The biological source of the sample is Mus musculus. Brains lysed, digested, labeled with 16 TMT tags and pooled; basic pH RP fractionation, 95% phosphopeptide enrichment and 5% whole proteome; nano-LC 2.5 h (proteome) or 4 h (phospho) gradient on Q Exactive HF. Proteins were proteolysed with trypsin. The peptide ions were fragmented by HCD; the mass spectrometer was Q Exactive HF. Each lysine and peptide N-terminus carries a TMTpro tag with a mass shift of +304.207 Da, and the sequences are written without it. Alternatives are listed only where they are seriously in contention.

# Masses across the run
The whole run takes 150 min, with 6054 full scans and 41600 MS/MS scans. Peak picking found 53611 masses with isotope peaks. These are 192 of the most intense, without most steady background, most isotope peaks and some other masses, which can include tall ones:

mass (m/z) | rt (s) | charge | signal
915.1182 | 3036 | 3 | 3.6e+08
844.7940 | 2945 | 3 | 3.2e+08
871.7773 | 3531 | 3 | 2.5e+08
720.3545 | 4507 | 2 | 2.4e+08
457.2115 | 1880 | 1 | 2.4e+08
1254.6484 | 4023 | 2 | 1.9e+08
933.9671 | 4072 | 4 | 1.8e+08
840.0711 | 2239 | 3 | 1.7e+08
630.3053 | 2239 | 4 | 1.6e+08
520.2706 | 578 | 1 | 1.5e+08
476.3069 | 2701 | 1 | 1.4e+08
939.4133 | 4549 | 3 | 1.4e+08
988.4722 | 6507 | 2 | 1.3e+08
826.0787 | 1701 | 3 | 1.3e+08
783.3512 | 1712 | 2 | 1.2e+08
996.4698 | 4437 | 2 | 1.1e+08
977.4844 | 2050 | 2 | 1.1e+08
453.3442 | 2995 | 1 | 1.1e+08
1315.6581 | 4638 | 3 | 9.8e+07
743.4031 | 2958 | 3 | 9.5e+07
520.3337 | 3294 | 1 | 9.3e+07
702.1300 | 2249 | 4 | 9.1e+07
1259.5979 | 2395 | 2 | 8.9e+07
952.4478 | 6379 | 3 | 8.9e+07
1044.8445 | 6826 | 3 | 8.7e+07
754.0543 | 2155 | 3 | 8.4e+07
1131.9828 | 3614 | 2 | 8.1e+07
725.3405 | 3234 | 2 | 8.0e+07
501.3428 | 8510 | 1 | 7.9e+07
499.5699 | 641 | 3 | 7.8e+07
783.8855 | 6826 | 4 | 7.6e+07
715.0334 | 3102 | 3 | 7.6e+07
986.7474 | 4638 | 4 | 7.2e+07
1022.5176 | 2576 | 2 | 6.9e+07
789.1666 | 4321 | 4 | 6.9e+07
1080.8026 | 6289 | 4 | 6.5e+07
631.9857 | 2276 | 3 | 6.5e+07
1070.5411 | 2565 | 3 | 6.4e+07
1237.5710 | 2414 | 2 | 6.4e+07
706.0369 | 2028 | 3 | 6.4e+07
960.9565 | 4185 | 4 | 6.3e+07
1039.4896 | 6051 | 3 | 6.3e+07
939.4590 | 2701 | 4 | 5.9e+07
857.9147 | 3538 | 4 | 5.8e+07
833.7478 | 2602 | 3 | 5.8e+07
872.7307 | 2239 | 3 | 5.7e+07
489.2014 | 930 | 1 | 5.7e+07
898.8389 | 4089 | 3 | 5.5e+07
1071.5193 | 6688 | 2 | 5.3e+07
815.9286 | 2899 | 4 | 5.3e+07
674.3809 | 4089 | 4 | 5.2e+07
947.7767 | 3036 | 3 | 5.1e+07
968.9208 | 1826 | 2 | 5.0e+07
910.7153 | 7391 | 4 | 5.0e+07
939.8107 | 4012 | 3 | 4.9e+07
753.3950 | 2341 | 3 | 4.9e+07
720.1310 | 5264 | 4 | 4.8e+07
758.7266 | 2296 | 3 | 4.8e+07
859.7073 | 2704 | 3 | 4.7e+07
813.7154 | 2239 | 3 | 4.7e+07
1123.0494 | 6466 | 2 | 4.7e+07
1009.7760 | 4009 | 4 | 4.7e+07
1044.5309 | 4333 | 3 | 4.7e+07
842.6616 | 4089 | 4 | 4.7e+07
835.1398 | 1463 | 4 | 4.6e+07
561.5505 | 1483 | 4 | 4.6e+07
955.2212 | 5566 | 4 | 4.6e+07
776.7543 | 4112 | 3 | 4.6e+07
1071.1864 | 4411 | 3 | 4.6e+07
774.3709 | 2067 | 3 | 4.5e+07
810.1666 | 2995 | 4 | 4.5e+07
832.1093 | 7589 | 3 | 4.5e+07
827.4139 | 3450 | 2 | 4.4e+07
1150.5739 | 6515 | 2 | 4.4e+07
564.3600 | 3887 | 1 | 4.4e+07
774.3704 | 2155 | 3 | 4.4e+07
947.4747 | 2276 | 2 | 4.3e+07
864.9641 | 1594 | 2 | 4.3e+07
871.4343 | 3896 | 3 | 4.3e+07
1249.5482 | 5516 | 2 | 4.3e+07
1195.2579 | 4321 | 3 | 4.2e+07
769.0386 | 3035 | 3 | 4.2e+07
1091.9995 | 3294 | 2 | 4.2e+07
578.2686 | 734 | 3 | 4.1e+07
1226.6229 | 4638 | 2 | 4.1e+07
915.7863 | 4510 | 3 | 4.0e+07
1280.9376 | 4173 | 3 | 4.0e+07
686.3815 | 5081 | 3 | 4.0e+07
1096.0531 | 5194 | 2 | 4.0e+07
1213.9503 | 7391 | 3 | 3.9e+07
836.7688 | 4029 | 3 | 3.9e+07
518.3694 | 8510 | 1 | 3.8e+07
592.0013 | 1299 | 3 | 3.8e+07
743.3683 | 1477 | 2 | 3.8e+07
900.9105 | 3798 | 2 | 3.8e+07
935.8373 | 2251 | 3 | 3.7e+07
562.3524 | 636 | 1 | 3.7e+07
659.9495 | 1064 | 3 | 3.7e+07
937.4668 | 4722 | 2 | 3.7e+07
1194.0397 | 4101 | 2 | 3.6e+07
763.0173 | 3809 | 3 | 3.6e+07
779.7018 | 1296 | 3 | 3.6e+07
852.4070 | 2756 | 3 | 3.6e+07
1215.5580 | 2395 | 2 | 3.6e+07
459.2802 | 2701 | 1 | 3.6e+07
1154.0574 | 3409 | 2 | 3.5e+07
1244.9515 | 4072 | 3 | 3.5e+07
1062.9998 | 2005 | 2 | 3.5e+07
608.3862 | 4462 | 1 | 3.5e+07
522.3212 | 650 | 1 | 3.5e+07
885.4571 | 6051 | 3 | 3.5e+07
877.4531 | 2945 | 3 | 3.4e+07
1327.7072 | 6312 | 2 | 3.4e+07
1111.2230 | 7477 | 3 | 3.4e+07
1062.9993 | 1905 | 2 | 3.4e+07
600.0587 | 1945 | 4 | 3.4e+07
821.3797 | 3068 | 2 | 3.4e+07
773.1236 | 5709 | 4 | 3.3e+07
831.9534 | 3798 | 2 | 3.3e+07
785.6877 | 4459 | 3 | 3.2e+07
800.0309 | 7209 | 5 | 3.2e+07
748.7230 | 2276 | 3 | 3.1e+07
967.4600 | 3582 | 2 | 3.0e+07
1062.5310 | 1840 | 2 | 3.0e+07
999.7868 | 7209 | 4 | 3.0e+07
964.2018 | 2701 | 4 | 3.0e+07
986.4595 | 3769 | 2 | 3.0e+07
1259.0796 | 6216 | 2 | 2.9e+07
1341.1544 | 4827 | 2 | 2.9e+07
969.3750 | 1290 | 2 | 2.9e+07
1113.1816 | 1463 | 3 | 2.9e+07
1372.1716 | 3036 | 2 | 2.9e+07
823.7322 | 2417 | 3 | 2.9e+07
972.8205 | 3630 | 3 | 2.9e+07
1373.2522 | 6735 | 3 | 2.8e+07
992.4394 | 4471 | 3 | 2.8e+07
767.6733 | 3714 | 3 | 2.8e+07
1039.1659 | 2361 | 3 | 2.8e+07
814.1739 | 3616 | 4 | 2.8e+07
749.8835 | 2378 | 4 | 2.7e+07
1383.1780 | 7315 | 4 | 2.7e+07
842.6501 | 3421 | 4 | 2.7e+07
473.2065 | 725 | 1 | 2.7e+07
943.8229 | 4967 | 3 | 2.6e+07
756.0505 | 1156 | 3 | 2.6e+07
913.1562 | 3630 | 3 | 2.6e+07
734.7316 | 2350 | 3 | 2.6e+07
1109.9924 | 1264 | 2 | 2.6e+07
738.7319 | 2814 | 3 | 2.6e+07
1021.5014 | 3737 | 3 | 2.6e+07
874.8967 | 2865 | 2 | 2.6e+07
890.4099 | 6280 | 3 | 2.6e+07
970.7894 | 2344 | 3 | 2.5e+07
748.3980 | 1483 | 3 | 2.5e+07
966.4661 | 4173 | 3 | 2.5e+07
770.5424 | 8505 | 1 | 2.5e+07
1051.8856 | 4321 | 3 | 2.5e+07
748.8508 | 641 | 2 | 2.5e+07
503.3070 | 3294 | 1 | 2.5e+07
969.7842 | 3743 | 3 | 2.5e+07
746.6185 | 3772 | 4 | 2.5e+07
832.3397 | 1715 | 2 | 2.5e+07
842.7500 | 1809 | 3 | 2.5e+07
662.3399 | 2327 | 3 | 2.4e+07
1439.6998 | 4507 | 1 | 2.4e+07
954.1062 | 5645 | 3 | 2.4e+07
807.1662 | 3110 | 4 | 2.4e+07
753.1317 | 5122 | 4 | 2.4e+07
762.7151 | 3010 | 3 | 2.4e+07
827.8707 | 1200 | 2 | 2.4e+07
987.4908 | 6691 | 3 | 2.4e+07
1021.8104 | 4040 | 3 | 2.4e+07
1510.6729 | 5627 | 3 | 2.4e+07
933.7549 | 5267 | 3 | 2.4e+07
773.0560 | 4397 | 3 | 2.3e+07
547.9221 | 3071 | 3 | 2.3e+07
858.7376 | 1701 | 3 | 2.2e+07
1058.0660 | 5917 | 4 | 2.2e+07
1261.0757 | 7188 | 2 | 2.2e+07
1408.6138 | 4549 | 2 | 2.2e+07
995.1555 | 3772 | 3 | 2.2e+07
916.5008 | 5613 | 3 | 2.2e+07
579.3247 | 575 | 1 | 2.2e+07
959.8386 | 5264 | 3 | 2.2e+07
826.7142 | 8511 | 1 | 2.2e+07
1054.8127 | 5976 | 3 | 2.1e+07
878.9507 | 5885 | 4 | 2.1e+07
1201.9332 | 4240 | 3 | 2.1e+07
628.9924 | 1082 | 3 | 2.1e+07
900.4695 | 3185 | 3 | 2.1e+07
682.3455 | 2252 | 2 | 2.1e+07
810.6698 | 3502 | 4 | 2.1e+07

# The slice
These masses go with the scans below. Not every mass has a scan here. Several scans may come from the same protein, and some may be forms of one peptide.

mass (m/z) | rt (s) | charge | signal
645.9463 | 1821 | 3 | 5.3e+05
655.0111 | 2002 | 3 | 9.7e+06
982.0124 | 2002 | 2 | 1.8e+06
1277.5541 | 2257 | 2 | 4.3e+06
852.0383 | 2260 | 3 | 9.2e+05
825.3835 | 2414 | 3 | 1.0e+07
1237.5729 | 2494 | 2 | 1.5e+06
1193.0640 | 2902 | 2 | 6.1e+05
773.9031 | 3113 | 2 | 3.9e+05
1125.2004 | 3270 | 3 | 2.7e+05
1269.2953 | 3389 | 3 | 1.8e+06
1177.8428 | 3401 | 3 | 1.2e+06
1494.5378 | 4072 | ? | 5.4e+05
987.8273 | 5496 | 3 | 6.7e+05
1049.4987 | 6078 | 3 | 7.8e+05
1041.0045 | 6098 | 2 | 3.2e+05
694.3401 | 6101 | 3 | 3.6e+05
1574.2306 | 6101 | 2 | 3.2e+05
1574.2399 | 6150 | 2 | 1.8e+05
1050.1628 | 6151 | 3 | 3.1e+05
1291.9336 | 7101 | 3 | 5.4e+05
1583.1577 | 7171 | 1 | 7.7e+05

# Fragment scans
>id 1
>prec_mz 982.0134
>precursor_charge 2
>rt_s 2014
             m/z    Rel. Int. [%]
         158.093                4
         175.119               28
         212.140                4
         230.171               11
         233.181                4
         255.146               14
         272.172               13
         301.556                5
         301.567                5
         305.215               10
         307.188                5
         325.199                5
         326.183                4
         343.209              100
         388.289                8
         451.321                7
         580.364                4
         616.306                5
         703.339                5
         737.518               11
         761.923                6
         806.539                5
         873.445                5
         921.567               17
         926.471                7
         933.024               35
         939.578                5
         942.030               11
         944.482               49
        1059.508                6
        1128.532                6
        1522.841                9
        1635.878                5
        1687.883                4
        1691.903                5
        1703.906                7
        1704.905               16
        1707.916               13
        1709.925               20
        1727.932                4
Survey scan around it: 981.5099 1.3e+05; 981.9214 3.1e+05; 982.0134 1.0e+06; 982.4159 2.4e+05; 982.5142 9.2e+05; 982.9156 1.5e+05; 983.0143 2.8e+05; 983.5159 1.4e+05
Annotated peaks:
158.093 y1-NH3
175.119 y1
255.146 y2-NH3
272.172 y2
305.215 tag ion
325.199 y3-H2O
326.183 y3-NH3
343.209 y3
616.306 y6
703.339 y7
737.518 b1
761.923 b10-H3PO4²⁺
806.539 b2-H3PO4
873.445 y9
921.567 b3-H3PO4
926.471 y10-H2O
933.024 precursor-H3PO4²⁺
944.482 y10
1059.508 y11
1128.532 y12-H3PO4
1522.841 b10-H3PO4
Candidate: KS[Phospho]DAGISSADAPR 0.99
Source protein: Leucine-rich repeat and immunoglobulin-like domain-containing nogo receptor-interacting protein 1 (Lingo1, Q9D1T0)

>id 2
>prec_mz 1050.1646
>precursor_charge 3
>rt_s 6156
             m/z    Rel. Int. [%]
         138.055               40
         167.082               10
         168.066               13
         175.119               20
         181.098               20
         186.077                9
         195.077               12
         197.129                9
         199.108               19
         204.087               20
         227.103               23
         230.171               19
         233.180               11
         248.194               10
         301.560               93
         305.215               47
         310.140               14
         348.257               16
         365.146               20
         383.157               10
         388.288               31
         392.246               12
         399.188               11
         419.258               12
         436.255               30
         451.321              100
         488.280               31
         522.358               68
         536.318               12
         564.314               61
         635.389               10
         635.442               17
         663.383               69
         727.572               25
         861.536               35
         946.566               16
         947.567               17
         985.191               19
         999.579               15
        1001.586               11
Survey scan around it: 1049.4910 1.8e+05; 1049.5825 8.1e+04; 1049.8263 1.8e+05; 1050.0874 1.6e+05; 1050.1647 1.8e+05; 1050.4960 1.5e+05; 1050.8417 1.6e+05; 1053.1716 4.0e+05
Annotated peaks:
305.215 tag ion
436.255 b1
451.321 y1
522.358 y2
536.318 a2
564.314 b2
635.389 a3
635.442 y3
663.383 b3
861.536 y5
Candidate: MQVPT[Phospho]AEEM[Oxidation]SSLTPESS[Phospho]PELAK at M+2 0.20 or MQVPTAEEM[Oxidation]SSLT[Phospho]PESS[Phospho]PELAK at M+2 0.15 or MQVPT[Phospho]AEEM[Oxidation]SSLT[Phospho]PESSPELAK at M+2 0.10 or MQVPTAEEM[Oxidation]SSLTPES[Phospho]S[Phospho]PELAK at M+2 0.10
Localization is not certain.
Source protein: Serine/threonine-protein kinase BRSK1 (Brsk1, Q5RJI5), if the peptide is right

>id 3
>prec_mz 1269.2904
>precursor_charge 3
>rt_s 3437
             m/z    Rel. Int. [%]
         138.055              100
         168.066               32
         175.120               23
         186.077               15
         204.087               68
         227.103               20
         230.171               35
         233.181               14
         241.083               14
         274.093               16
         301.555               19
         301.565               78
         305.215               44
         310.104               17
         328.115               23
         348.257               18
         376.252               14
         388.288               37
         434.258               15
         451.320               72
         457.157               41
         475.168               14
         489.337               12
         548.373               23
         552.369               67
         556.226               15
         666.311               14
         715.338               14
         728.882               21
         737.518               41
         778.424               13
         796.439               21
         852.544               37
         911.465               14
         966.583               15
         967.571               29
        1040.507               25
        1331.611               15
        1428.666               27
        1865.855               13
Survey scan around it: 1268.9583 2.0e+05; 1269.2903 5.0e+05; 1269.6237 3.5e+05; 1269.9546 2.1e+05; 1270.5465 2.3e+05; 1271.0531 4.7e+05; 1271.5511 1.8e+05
Annotated peaks:
305.215 tag ion
451.320 y1
552.369 y2
737.518 b1
778.424 y4-H2O
796.439 y4
852.544 b2
911.465 y5
967.571 b3
1040.507 y6
Candidate: KN[Deamidated]DGVKES[Phospho]SESTNT[Phospho]TIEDEDTK at M+1 0.70
Source protein: Calcium/calmodulin-dependent protein kinase type II subunit alpha (Camk2a, P11798), if the peptide is right

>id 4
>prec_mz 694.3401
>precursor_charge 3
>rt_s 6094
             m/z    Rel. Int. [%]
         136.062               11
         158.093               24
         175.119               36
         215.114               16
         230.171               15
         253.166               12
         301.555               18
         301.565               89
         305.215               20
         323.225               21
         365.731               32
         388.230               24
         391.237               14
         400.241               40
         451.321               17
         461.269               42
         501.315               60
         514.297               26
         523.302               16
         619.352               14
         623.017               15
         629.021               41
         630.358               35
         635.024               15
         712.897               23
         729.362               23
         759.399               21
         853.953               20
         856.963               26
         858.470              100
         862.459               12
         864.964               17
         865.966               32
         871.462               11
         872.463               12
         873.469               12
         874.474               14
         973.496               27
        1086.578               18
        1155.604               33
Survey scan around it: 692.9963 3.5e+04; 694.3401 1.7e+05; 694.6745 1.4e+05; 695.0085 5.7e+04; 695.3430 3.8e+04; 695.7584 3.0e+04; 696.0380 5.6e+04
Annotated peaks:
158.093 y1-NH3
175.119 y1
215.114 y2-NH3
305.215 tag ion
365.731 b4-H3PO4²⁺
388.230 y4
461.269 b2-H3PO4
501.315 y5
630.358 y6
712.897 y13-H3PO4²⁺
759.399 y7
858.470 y8
973.496 y9
1086.578 y10
1155.604 y11-H3PO4
Candidate: SS[Phospho]IRS[Phospho]IDVEELGVGR 0.75 or S[Phospho]SIRS[Phospho]IDVEELGVGR 0.20
Localization is not certain.
Source protein: Small G protein signaling modulator 2 (Sgsm2, Q80U12)

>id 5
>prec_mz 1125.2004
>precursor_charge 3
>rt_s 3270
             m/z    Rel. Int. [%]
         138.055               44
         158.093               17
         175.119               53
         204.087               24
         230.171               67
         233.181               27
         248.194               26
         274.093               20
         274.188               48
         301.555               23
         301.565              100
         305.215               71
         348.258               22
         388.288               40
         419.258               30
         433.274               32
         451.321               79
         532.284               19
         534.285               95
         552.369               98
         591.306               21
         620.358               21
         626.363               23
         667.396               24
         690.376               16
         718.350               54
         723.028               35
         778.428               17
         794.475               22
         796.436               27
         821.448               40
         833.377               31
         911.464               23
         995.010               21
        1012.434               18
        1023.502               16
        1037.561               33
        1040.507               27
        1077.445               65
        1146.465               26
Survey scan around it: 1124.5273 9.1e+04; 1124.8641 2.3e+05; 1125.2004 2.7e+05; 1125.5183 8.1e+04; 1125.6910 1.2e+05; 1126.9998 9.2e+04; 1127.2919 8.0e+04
Annotated peaks:
305.215 tag ion
419.258 b1
451.321 y1
534.285 b2
552.369 y2
591.306 b3
626.363 b6²⁺
667.396 y3
690.376 b4
778.428 y4-H2O
796.436 y4
911.464 y5
1040.507 y6
Candidate: NDGVKESS[Phospho]ES[Phospho]TNTTIEDEDTK at M+2 0.10 or NDGVKESS[Phospho]ESTNTT[Phospho]IEDEDTK at M+2 0.10 or NDGVKESS[Phospho]ESTNT[Phospho]TIEDEDTK at M+2 0.05 or NDGVKES[Phospho]S[Phospho]ESTNTTIEDEDTK at M+2 0.05
Localization is not certain.
Source protein: Calcium/calmodulin-dependent protein kinase type II subunit alpha (Camk2a, P11798), if the peptide is right

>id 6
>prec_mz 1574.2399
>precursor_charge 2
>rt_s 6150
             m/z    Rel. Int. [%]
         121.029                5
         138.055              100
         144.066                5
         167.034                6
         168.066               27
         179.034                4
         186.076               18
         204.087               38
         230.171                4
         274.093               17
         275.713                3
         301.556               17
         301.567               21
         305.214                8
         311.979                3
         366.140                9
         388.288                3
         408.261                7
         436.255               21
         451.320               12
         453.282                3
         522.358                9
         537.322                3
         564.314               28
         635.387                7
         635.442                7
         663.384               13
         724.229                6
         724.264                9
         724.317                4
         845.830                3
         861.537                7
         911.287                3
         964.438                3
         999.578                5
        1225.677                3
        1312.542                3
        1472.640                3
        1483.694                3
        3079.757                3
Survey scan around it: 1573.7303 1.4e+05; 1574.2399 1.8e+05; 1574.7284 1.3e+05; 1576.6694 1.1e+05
Annotated peaks:
305.214 tag ion
408.261 a1
436.255 b1
451.320 y1
522.358 y2
564.314 b2
635.387 a3
635.442 y3
663.384 b3
861.537 y5
Candidate: MQVPTAEEM[Oxidation]SSLT[Phospho]PESS[Phospho]PELAK at M+1 0.25 or MQVPTAEEM[Oxidation]SS[Phospho]LTPESS[Phospho]PELAK at M+1 0.15 or MQVPT[Phospho]AEEM[Oxidation]SSLTPESS[Phospho]PELAK at M+1 0.10 or MQVPTAEEM[Oxidation]S[Phospho]SLTPESS[Phospho]PELAK at M+1 0.10
Localization is not certain.
Source protein: Serine/threonine-protein kinase BRSK1 (Brsk1, Q5RJI5), if the peptide is right

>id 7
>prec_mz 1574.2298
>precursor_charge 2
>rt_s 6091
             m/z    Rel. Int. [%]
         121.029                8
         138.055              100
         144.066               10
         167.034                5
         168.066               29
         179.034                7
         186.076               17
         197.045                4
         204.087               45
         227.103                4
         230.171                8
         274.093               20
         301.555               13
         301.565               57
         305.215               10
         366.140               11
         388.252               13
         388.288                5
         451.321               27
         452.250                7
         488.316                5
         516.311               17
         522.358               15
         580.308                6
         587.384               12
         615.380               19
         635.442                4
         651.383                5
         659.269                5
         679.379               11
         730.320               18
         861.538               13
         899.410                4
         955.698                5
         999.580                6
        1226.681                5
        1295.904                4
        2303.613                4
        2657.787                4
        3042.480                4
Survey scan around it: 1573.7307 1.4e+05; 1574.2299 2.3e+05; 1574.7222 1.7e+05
Annotated peaks:
305.215 tag ion
451.321 y1
452.250 b1
516.311 b2-CH4SO
522.358 y2
580.308 b2
615.380 b3-CH4SO
635.442 y3
651.383 a3
679.379 b3
861.538 y5
Candidate: M[Oxidation]QVPT[Phospho]AEEMSSLTPESS[Phospho]PELAK at M+1 0.20 or M[Oxidation]QVPTAEEMSSLT[Phospho]PESS[Phospho]PELAK at M+1 0.15 or M[Oxidation]QVPTAEEMSS[Phospho]LTPESS[Phospho]PELAK at M+1 0.10 or M[Oxidation]QVPTAEEMS[Phospho]SLTPESS[Phospho]PELAK at M+1 0.10
Localization is not certain.
Source protein: Serine/threonine-protein kinase BRSK1 (Brsk1, Q5RJI5), if the peptide is right

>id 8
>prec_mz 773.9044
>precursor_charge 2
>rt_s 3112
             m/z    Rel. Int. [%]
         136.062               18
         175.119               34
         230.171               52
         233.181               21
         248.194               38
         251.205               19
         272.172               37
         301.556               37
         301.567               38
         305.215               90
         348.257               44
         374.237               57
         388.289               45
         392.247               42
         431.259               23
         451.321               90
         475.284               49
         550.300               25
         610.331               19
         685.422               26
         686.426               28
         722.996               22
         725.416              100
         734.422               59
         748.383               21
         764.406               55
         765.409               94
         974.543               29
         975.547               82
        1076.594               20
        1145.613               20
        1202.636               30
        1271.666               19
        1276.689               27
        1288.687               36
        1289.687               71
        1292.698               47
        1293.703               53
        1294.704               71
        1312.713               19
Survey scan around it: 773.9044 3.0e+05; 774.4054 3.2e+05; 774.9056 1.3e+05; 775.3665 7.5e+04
Annotated peaks:
175.119 y1
272.172 y2
305.215 tag ion
392.247 b1
475.284 b2-H3PO4
610.331 y6
685.422 b4-H3PO4
764.406 y8
974.543 y10
Candidate: ST[Phospho]PLPGPPGSPR 0.80 or S[Phospho]TPLPGPPGSPR 0.20
Localization is not certain.
Source protein: Serine/threonine-protein kinase BRSK1 (Brsk1, Q5RJI5)

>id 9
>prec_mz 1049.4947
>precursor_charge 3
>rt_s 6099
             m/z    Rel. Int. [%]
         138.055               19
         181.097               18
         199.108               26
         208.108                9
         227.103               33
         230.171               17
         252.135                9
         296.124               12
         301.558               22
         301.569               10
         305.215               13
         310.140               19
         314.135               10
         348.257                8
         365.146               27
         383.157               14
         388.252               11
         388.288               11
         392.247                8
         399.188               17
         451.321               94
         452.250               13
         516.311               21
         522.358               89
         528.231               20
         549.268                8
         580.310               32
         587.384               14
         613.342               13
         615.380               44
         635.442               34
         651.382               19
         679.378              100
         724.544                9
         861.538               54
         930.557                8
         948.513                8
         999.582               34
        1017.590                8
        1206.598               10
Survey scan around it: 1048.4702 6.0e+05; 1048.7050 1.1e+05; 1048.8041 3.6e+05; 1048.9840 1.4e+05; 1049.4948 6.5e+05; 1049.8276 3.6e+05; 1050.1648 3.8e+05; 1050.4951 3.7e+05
Annotated peaks:
181.097 internal PT-H2O
199.108 internal PT
227.103 internal PE
296.124 internal PES-H2O
305.215 tag ion
314.135 internal PES
399.188 internal PTAE
451.321 y1
452.250 b1
516.311 b2-CH4SO
522.358 y2
528.231 internal PTAEE
580.310 b2
615.380 b3-CH4SO
635.442 y3
651.382 a3
679.378 b3
861.538 y5
930.557 y6-H3PO4
948.513 b6
1017.590 y7-H3PO4
1206.598 b8
Candidate: M[Oxidation]QVPTAEEMSSLT[Phospho]PESS[Phospho]PELAK 0.55 or M[Oxidation]QVPTAEEMS[Phospho]SLTPESS[Phospho]PELAK 0.20 or M[Oxidation]QVPTAEEMSS[Phospho]LTPESS[Phospho]PELAK 0.15
Localization is not certain.
Source protein: Serine/threonine-protein kinase BRSK1 (Brsk1, Q5RJI5)

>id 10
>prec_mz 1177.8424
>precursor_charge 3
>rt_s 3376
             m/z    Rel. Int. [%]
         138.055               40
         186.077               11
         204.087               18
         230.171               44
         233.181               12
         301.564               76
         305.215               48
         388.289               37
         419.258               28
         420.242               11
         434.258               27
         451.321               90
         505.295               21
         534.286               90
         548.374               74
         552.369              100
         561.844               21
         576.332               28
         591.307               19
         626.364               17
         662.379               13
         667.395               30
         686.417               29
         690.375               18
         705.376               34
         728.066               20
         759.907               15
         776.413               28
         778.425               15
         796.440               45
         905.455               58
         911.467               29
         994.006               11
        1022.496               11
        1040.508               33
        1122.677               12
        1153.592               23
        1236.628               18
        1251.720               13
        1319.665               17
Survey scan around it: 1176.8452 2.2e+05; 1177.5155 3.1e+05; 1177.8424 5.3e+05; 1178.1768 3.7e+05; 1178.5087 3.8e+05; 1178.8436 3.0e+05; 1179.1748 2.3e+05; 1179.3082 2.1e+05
Annotated peaks:
305.215 tag ion
419.258 b1
451.321 y1
534.286 b2
552.369 y2
561.844 b5²⁺
591.307 b3
626.364 b6²⁺
662.379 a4
667.395 y3
690.375 b4
778.425 y4-H2O
796.440 y4
911.467 y5
1022.496 y6-H2O
1040.508 y6
1122.677 b5
1153.592 y7
1236.628 y8-H3PO4
1251.720 b6
Candidate: NDGVKES[Phospho]S[Phospho]ES[Phospho]TNTT[Phospho]IEDEDTK 0.20 or NDGVKES[Phospho]S[Phospho]EST[Phospho]NTT[Phospho]IEDEDTK 0.15 or NDGVKESS[Phospho]ES[Phospho]T[Phospho]NTT[Phospho]IEDEDTK 0.10 or NDGVKES[Phospho]SES[Phospho]T[Phospho]NTT[Phospho]IEDEDTK 0.10
Localization is not certain.
Source protein: Calcium/calmodulin-dependent protein kinase type II subunit alpha (Camk2a, P11798), if the peptide is right

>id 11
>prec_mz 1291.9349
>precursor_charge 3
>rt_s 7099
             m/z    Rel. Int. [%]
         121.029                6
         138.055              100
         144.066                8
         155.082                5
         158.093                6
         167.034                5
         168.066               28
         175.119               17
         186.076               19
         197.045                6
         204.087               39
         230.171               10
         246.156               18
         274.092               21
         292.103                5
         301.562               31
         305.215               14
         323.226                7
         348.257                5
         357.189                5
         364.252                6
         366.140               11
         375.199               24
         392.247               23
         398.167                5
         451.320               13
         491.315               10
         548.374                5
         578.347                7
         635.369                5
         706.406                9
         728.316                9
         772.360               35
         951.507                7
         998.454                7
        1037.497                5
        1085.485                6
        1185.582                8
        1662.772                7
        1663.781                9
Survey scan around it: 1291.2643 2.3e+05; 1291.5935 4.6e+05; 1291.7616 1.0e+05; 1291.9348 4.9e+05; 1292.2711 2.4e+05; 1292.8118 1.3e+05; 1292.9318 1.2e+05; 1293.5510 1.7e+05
Annotated peaks:
158.093 y1-NH3
175.119 y1
246.156 y2
305.215 tag ion
357.189 y3-H2O
364.252 a1
375.199 y3
392.247 b1
398.167 internal PGAGD
491.315 b2
578.347 b3
635.369 b4
706.406 b5
772.360 y8
951.507 b8
998.454 y10
1085.485 y11
1662.772 y16
1663.781 y16 M+1
Candidate: SVSGASTGLSSS[Phospho]PLSSPRS[Phospho]PVFSFSPEPGAGDEAR at M+2 0.15 or SVSGASTGLSSSPLSS[Phospho]PRS[Phospho]PVFSFSPEPGAGDEAR at M+2 0.10 or SVSGASTGLSSS[Phospho]PLSS[Phospho]PRSPVFSFSPEPGAGDEAR at M+2 0.10 or SVSGASTGLS[Phospho]SSPLSSPRS[Phospho]PVFSFSPEPGAGDEAR at M+2 0.05
Localization is not certain.
Source protein: Serine/threonine-protein kinase BRSK1 (Brsk1, Q5RJI5), if the peptide is right

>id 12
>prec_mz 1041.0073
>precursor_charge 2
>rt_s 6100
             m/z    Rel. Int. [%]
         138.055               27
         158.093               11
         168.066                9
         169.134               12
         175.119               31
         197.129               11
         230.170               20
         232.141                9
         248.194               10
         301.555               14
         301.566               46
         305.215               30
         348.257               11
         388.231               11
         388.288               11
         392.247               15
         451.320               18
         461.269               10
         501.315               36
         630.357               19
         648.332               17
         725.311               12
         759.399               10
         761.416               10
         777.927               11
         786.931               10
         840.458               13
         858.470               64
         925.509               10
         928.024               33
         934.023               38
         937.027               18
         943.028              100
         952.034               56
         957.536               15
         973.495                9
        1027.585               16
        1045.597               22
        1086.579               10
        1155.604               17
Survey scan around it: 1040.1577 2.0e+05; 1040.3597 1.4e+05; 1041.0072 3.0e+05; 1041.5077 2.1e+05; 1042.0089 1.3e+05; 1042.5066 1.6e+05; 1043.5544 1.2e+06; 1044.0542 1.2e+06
Annotated peaks:
158.093 y1-NH3
175.119 y1
232.141 y2
305.215 tag ion
388.231 y4
392.247 b1
461.269 b2-H3PO4
501.315 y5
630.357 y6
759.399 y7
840.458 y8-H2O
858.470 y8
973.495 y9
1086.579 y10
1155.604 y11-H3PO4
Candidate: SS[Phospho]IRS[Phospho]IDVEELGVGR 0.95 or S[Phospho]SIRS[Phospho]IDVEELGVGR 0.05
Localization is not certain.
Source protein: Small G protein signaling modulator 2 (Sgsm2, Q80U12)

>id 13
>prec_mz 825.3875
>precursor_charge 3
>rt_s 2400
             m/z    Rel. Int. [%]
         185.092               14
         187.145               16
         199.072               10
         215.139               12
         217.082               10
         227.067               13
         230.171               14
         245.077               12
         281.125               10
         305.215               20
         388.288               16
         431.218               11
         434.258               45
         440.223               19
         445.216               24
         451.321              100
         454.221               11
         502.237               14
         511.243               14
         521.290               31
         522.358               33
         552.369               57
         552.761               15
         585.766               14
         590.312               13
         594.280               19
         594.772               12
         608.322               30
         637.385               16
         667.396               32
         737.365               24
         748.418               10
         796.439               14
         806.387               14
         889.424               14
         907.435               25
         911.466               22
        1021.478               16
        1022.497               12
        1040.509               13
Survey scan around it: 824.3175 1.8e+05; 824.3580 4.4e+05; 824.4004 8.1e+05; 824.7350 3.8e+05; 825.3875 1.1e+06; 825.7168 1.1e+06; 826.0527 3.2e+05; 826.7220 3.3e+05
Annotated peaks:
187.145 internal TI-CO
199.072 internal SE-H2O
215.139 internal TI
217.082 internal SE
227.067 internal ED-H2O
245.077 internal ED
305.215 tag ion
434.258 b1
451.321 y1
521.290 b2
552.369 y2
590.312 b3-H2O
608.322 b3
667.396 y3
737.365 b4
796.439 y4
806.387 b5-H3PO4
907.435 b6-H3PO4
911.466 y5
1021.478 b7-H3PO4
1022.497 y6-H2O
1040.509 y6
Candidate: ESSES[Phospho]TNTTIEDEDTK 0.70 or ESSEST[Phospho]NTTIEDEDTK 0.25
Localization is not certain.
Source protein: Calcium/calmodulin-dependent protein kinase type II subunit alpha (Camk2a, P11798)

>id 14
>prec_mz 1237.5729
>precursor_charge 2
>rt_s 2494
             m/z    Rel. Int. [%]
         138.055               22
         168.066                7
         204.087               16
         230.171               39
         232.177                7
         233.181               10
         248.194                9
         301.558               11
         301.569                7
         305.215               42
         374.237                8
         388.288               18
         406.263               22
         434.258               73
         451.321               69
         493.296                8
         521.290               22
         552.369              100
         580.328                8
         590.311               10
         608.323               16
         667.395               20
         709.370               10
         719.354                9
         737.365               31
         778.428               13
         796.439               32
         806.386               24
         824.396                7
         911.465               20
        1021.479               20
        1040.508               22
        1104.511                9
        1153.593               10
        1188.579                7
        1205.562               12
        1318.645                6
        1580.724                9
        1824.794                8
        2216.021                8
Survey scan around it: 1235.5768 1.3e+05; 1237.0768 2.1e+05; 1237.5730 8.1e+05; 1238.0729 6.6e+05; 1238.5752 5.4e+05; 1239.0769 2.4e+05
Annotated peaks:
305.215 tag ion
406.263 a1
434.258 b1
451.321 y1
493.296 a2
521.290 b2
552.369 y2
580.328 a3
590.311 b3-H2O
608.323 b3
667.395 y3
709.370 a4
719.354 b4-H2O
737.365 b4
778.428 y4-H2O
796.439 y4
806.386 b5-H2O
824.396 b5
911.465 y5
1021.479 b7-H3PO4
1040.508 y6
1153.593 y7
1188.579 precursor-H3PO4²⁺
1580.724 b12-H3PO4
1824.794 b14-H3PO4
Candidate: ESSEST[Phospho]NTTIEDEDTK 0.55 or ESSESTNTT[Phospho]IEDEDTK 0.25 or ESSESTNT[Phospho]TIEDEDTK 0.15
Localization is not certain.
Source protein: Calcium/calmodulin-dependent protein kinase type II subunit alpha (Camk2a, P11798)

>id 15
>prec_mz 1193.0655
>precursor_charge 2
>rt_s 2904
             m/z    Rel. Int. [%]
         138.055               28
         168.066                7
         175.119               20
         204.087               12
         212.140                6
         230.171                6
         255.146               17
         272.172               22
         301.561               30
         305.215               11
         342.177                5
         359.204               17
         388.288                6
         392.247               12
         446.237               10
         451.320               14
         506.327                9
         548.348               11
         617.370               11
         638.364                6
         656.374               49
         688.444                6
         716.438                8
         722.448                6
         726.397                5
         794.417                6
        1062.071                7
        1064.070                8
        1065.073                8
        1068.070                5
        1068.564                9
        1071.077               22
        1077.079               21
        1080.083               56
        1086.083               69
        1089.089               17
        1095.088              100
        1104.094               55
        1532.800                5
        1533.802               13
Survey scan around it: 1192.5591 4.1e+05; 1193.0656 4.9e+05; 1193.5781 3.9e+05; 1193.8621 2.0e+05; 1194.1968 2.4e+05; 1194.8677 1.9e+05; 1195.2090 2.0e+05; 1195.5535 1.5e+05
Annotated peaks:
175.119 y1
255.146 y2-NH3
272.172 y2
305.215 tag ion
342.177 y3-NH3
359.204 y3
392.247 b1
446.237 y4
548.348 b2
617.370 b3-H3PO4
638.364 y6-H2O
656.374 y6
716.438 b4-H3PO4
Candidate: SRS[Phospho]VSGASTGLSSS[Phospho]PLSSPR at M+1 0.50 or SRSVS[Phospho]GASTGLSSS[Phospho]PLSSPR at M+1 0.10 or SRSVSGAS[Phospho]TGLSSS[Phospho]PLSSPR at M+1 0.05
Localization is not certain.
Source protein: Serine/threonine-protein kinase BRSK1 (Brsk1, Q5RJI5), if the peptide is right

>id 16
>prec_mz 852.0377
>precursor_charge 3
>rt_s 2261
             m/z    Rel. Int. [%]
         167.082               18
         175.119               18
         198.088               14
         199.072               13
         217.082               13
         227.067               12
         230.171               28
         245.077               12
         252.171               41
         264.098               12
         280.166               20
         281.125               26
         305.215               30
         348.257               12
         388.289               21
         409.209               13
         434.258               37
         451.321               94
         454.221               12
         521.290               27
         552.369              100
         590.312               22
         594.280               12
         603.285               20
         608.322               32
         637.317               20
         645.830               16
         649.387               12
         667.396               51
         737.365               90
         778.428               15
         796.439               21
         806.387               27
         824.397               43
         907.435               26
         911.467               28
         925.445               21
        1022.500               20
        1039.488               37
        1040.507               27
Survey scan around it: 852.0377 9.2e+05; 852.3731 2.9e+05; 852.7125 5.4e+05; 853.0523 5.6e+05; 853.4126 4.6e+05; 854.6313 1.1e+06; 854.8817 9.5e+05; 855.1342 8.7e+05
Annotated peaks:
199.072 internal SE-H2O
217.082 internal SE
227.067 internal ED-H2O
245.077 internal ED
305.215 tag ion
434.258 b1
451.321 y1
521.290 b2
552.369 y2
590.312 b3-H2O
608.322 b3
649.387 y3-H2O
667.396 y3
737.365 b4
778.428 y4-H2O
796.439 y4
806.387 b5-H2O
824.397 b5
907.435 b6-H2O
911.467 y5
925.445 b6
1022.500 y6-H2O
1039.488 b7
1040.507 y6
Candidate: ESSESTNT[Phospho]T[Phospho]IEDEDTK 0.95
Source protein: Calcium/calmodulin-dependent protein kinase type II subunit alpha (Camk2a, P11798)

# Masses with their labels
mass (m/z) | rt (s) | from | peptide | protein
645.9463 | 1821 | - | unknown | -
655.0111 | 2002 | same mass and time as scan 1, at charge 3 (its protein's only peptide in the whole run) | KS[Phospho]DAGISSADAPR | Lingo1 (rests on one peptide)
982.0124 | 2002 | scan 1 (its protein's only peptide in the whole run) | KS[Phospho]DAGISSADAPR | Lingo1 (rests on one peptide)
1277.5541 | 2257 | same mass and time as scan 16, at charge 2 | ESSESTNT[Phospho]T[Phospho]IEDEDTK | Camk2a
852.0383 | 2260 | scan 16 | ESSESTNT[Phospho]T[Phospho]IEDEDTK | Camk2a
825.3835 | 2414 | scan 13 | ESSES[Phospho]TNTTIEDEDTK (site uncertain) | Camk2a
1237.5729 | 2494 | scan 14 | ESSEST[Phospho]NTTIEDEDTK (site uncertain) | Camk2a
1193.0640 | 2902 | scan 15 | SRS[Phospho]VSGASTGLSSS[Phospho]PLSSPR at M+1 (uncertain) | Brsk1, if the peptide is right
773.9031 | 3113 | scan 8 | ST[Phospho]PLPGPPGSPR (site uncertain) | Brsk1
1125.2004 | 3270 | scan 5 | NDGVKESS[Phospho]ES[Phospho]TNTTIEDEDTK at M+2 (only a guess) | Camk2a, if the peptide is right
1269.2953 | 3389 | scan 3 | KN[Deamidated]DGVKES[Phospho]SESTNT[Phospho]TIEDEDTK at M+1 (uncertain) | Camk2a, if the peptide is right
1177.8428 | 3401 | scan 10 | NDGVKES[Phospho]S[Phospho]ES[Phospho]TNTT[Phospho]IEDEDTK (only a guess) | Camk2a, if the peptide is right
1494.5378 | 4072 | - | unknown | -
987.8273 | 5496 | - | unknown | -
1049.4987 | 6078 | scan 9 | M[Oxidation]QVPTAEEMSSLT[Phospho]PESS[Phospho]PELAK (site uncertain) | Brsk1
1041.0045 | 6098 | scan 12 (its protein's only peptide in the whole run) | SS[Phospho]IRS[Phospho]IDVEELGVGR (site uncertain) | Sgsm2 (rests on one peptide)
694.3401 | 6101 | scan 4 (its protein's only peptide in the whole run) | SS[Phospho]IRS[Phospho]IDVEELGVGR (site uncertain) | Sgsm2 (rests on one peptide)
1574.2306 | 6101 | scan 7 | M[Oxidation]QVPT[Phospho]AEEMSSLTPESS[Phospho]PELAK at M+1 (only a guess) | Brsk1, if the peptide is right
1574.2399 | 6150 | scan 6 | MQVPTAEEM[Oxidation]SSLT[Phospho]PESS[Phospho]PELAK at M+1 (only a guess) | Brsk1, if the peptide is right
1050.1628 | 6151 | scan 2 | MQVPT[Phospho]AEEM[Oxidation]SSLTPESS[Phospho]PELAK at M+2 (only a guess) | Brsk1, if the peptide is right
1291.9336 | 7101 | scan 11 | SVSGASTGLSSS[Phospho]PLSSPRS[Phospho]PVFSFSPEPGAGDEAR at M+2 (only a guess) | Brsk1, if the peptide is right
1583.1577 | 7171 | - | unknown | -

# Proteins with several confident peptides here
- Scans 8 and 9: 2 peptides of Serine/threonine-protein kinase BRSK1 (Brsk1, Q5RJI5). These scans cover residues 499-510 and 571-592 of its 778 residues. Scans 2, 6, 7, 11 and 15 may belong here too.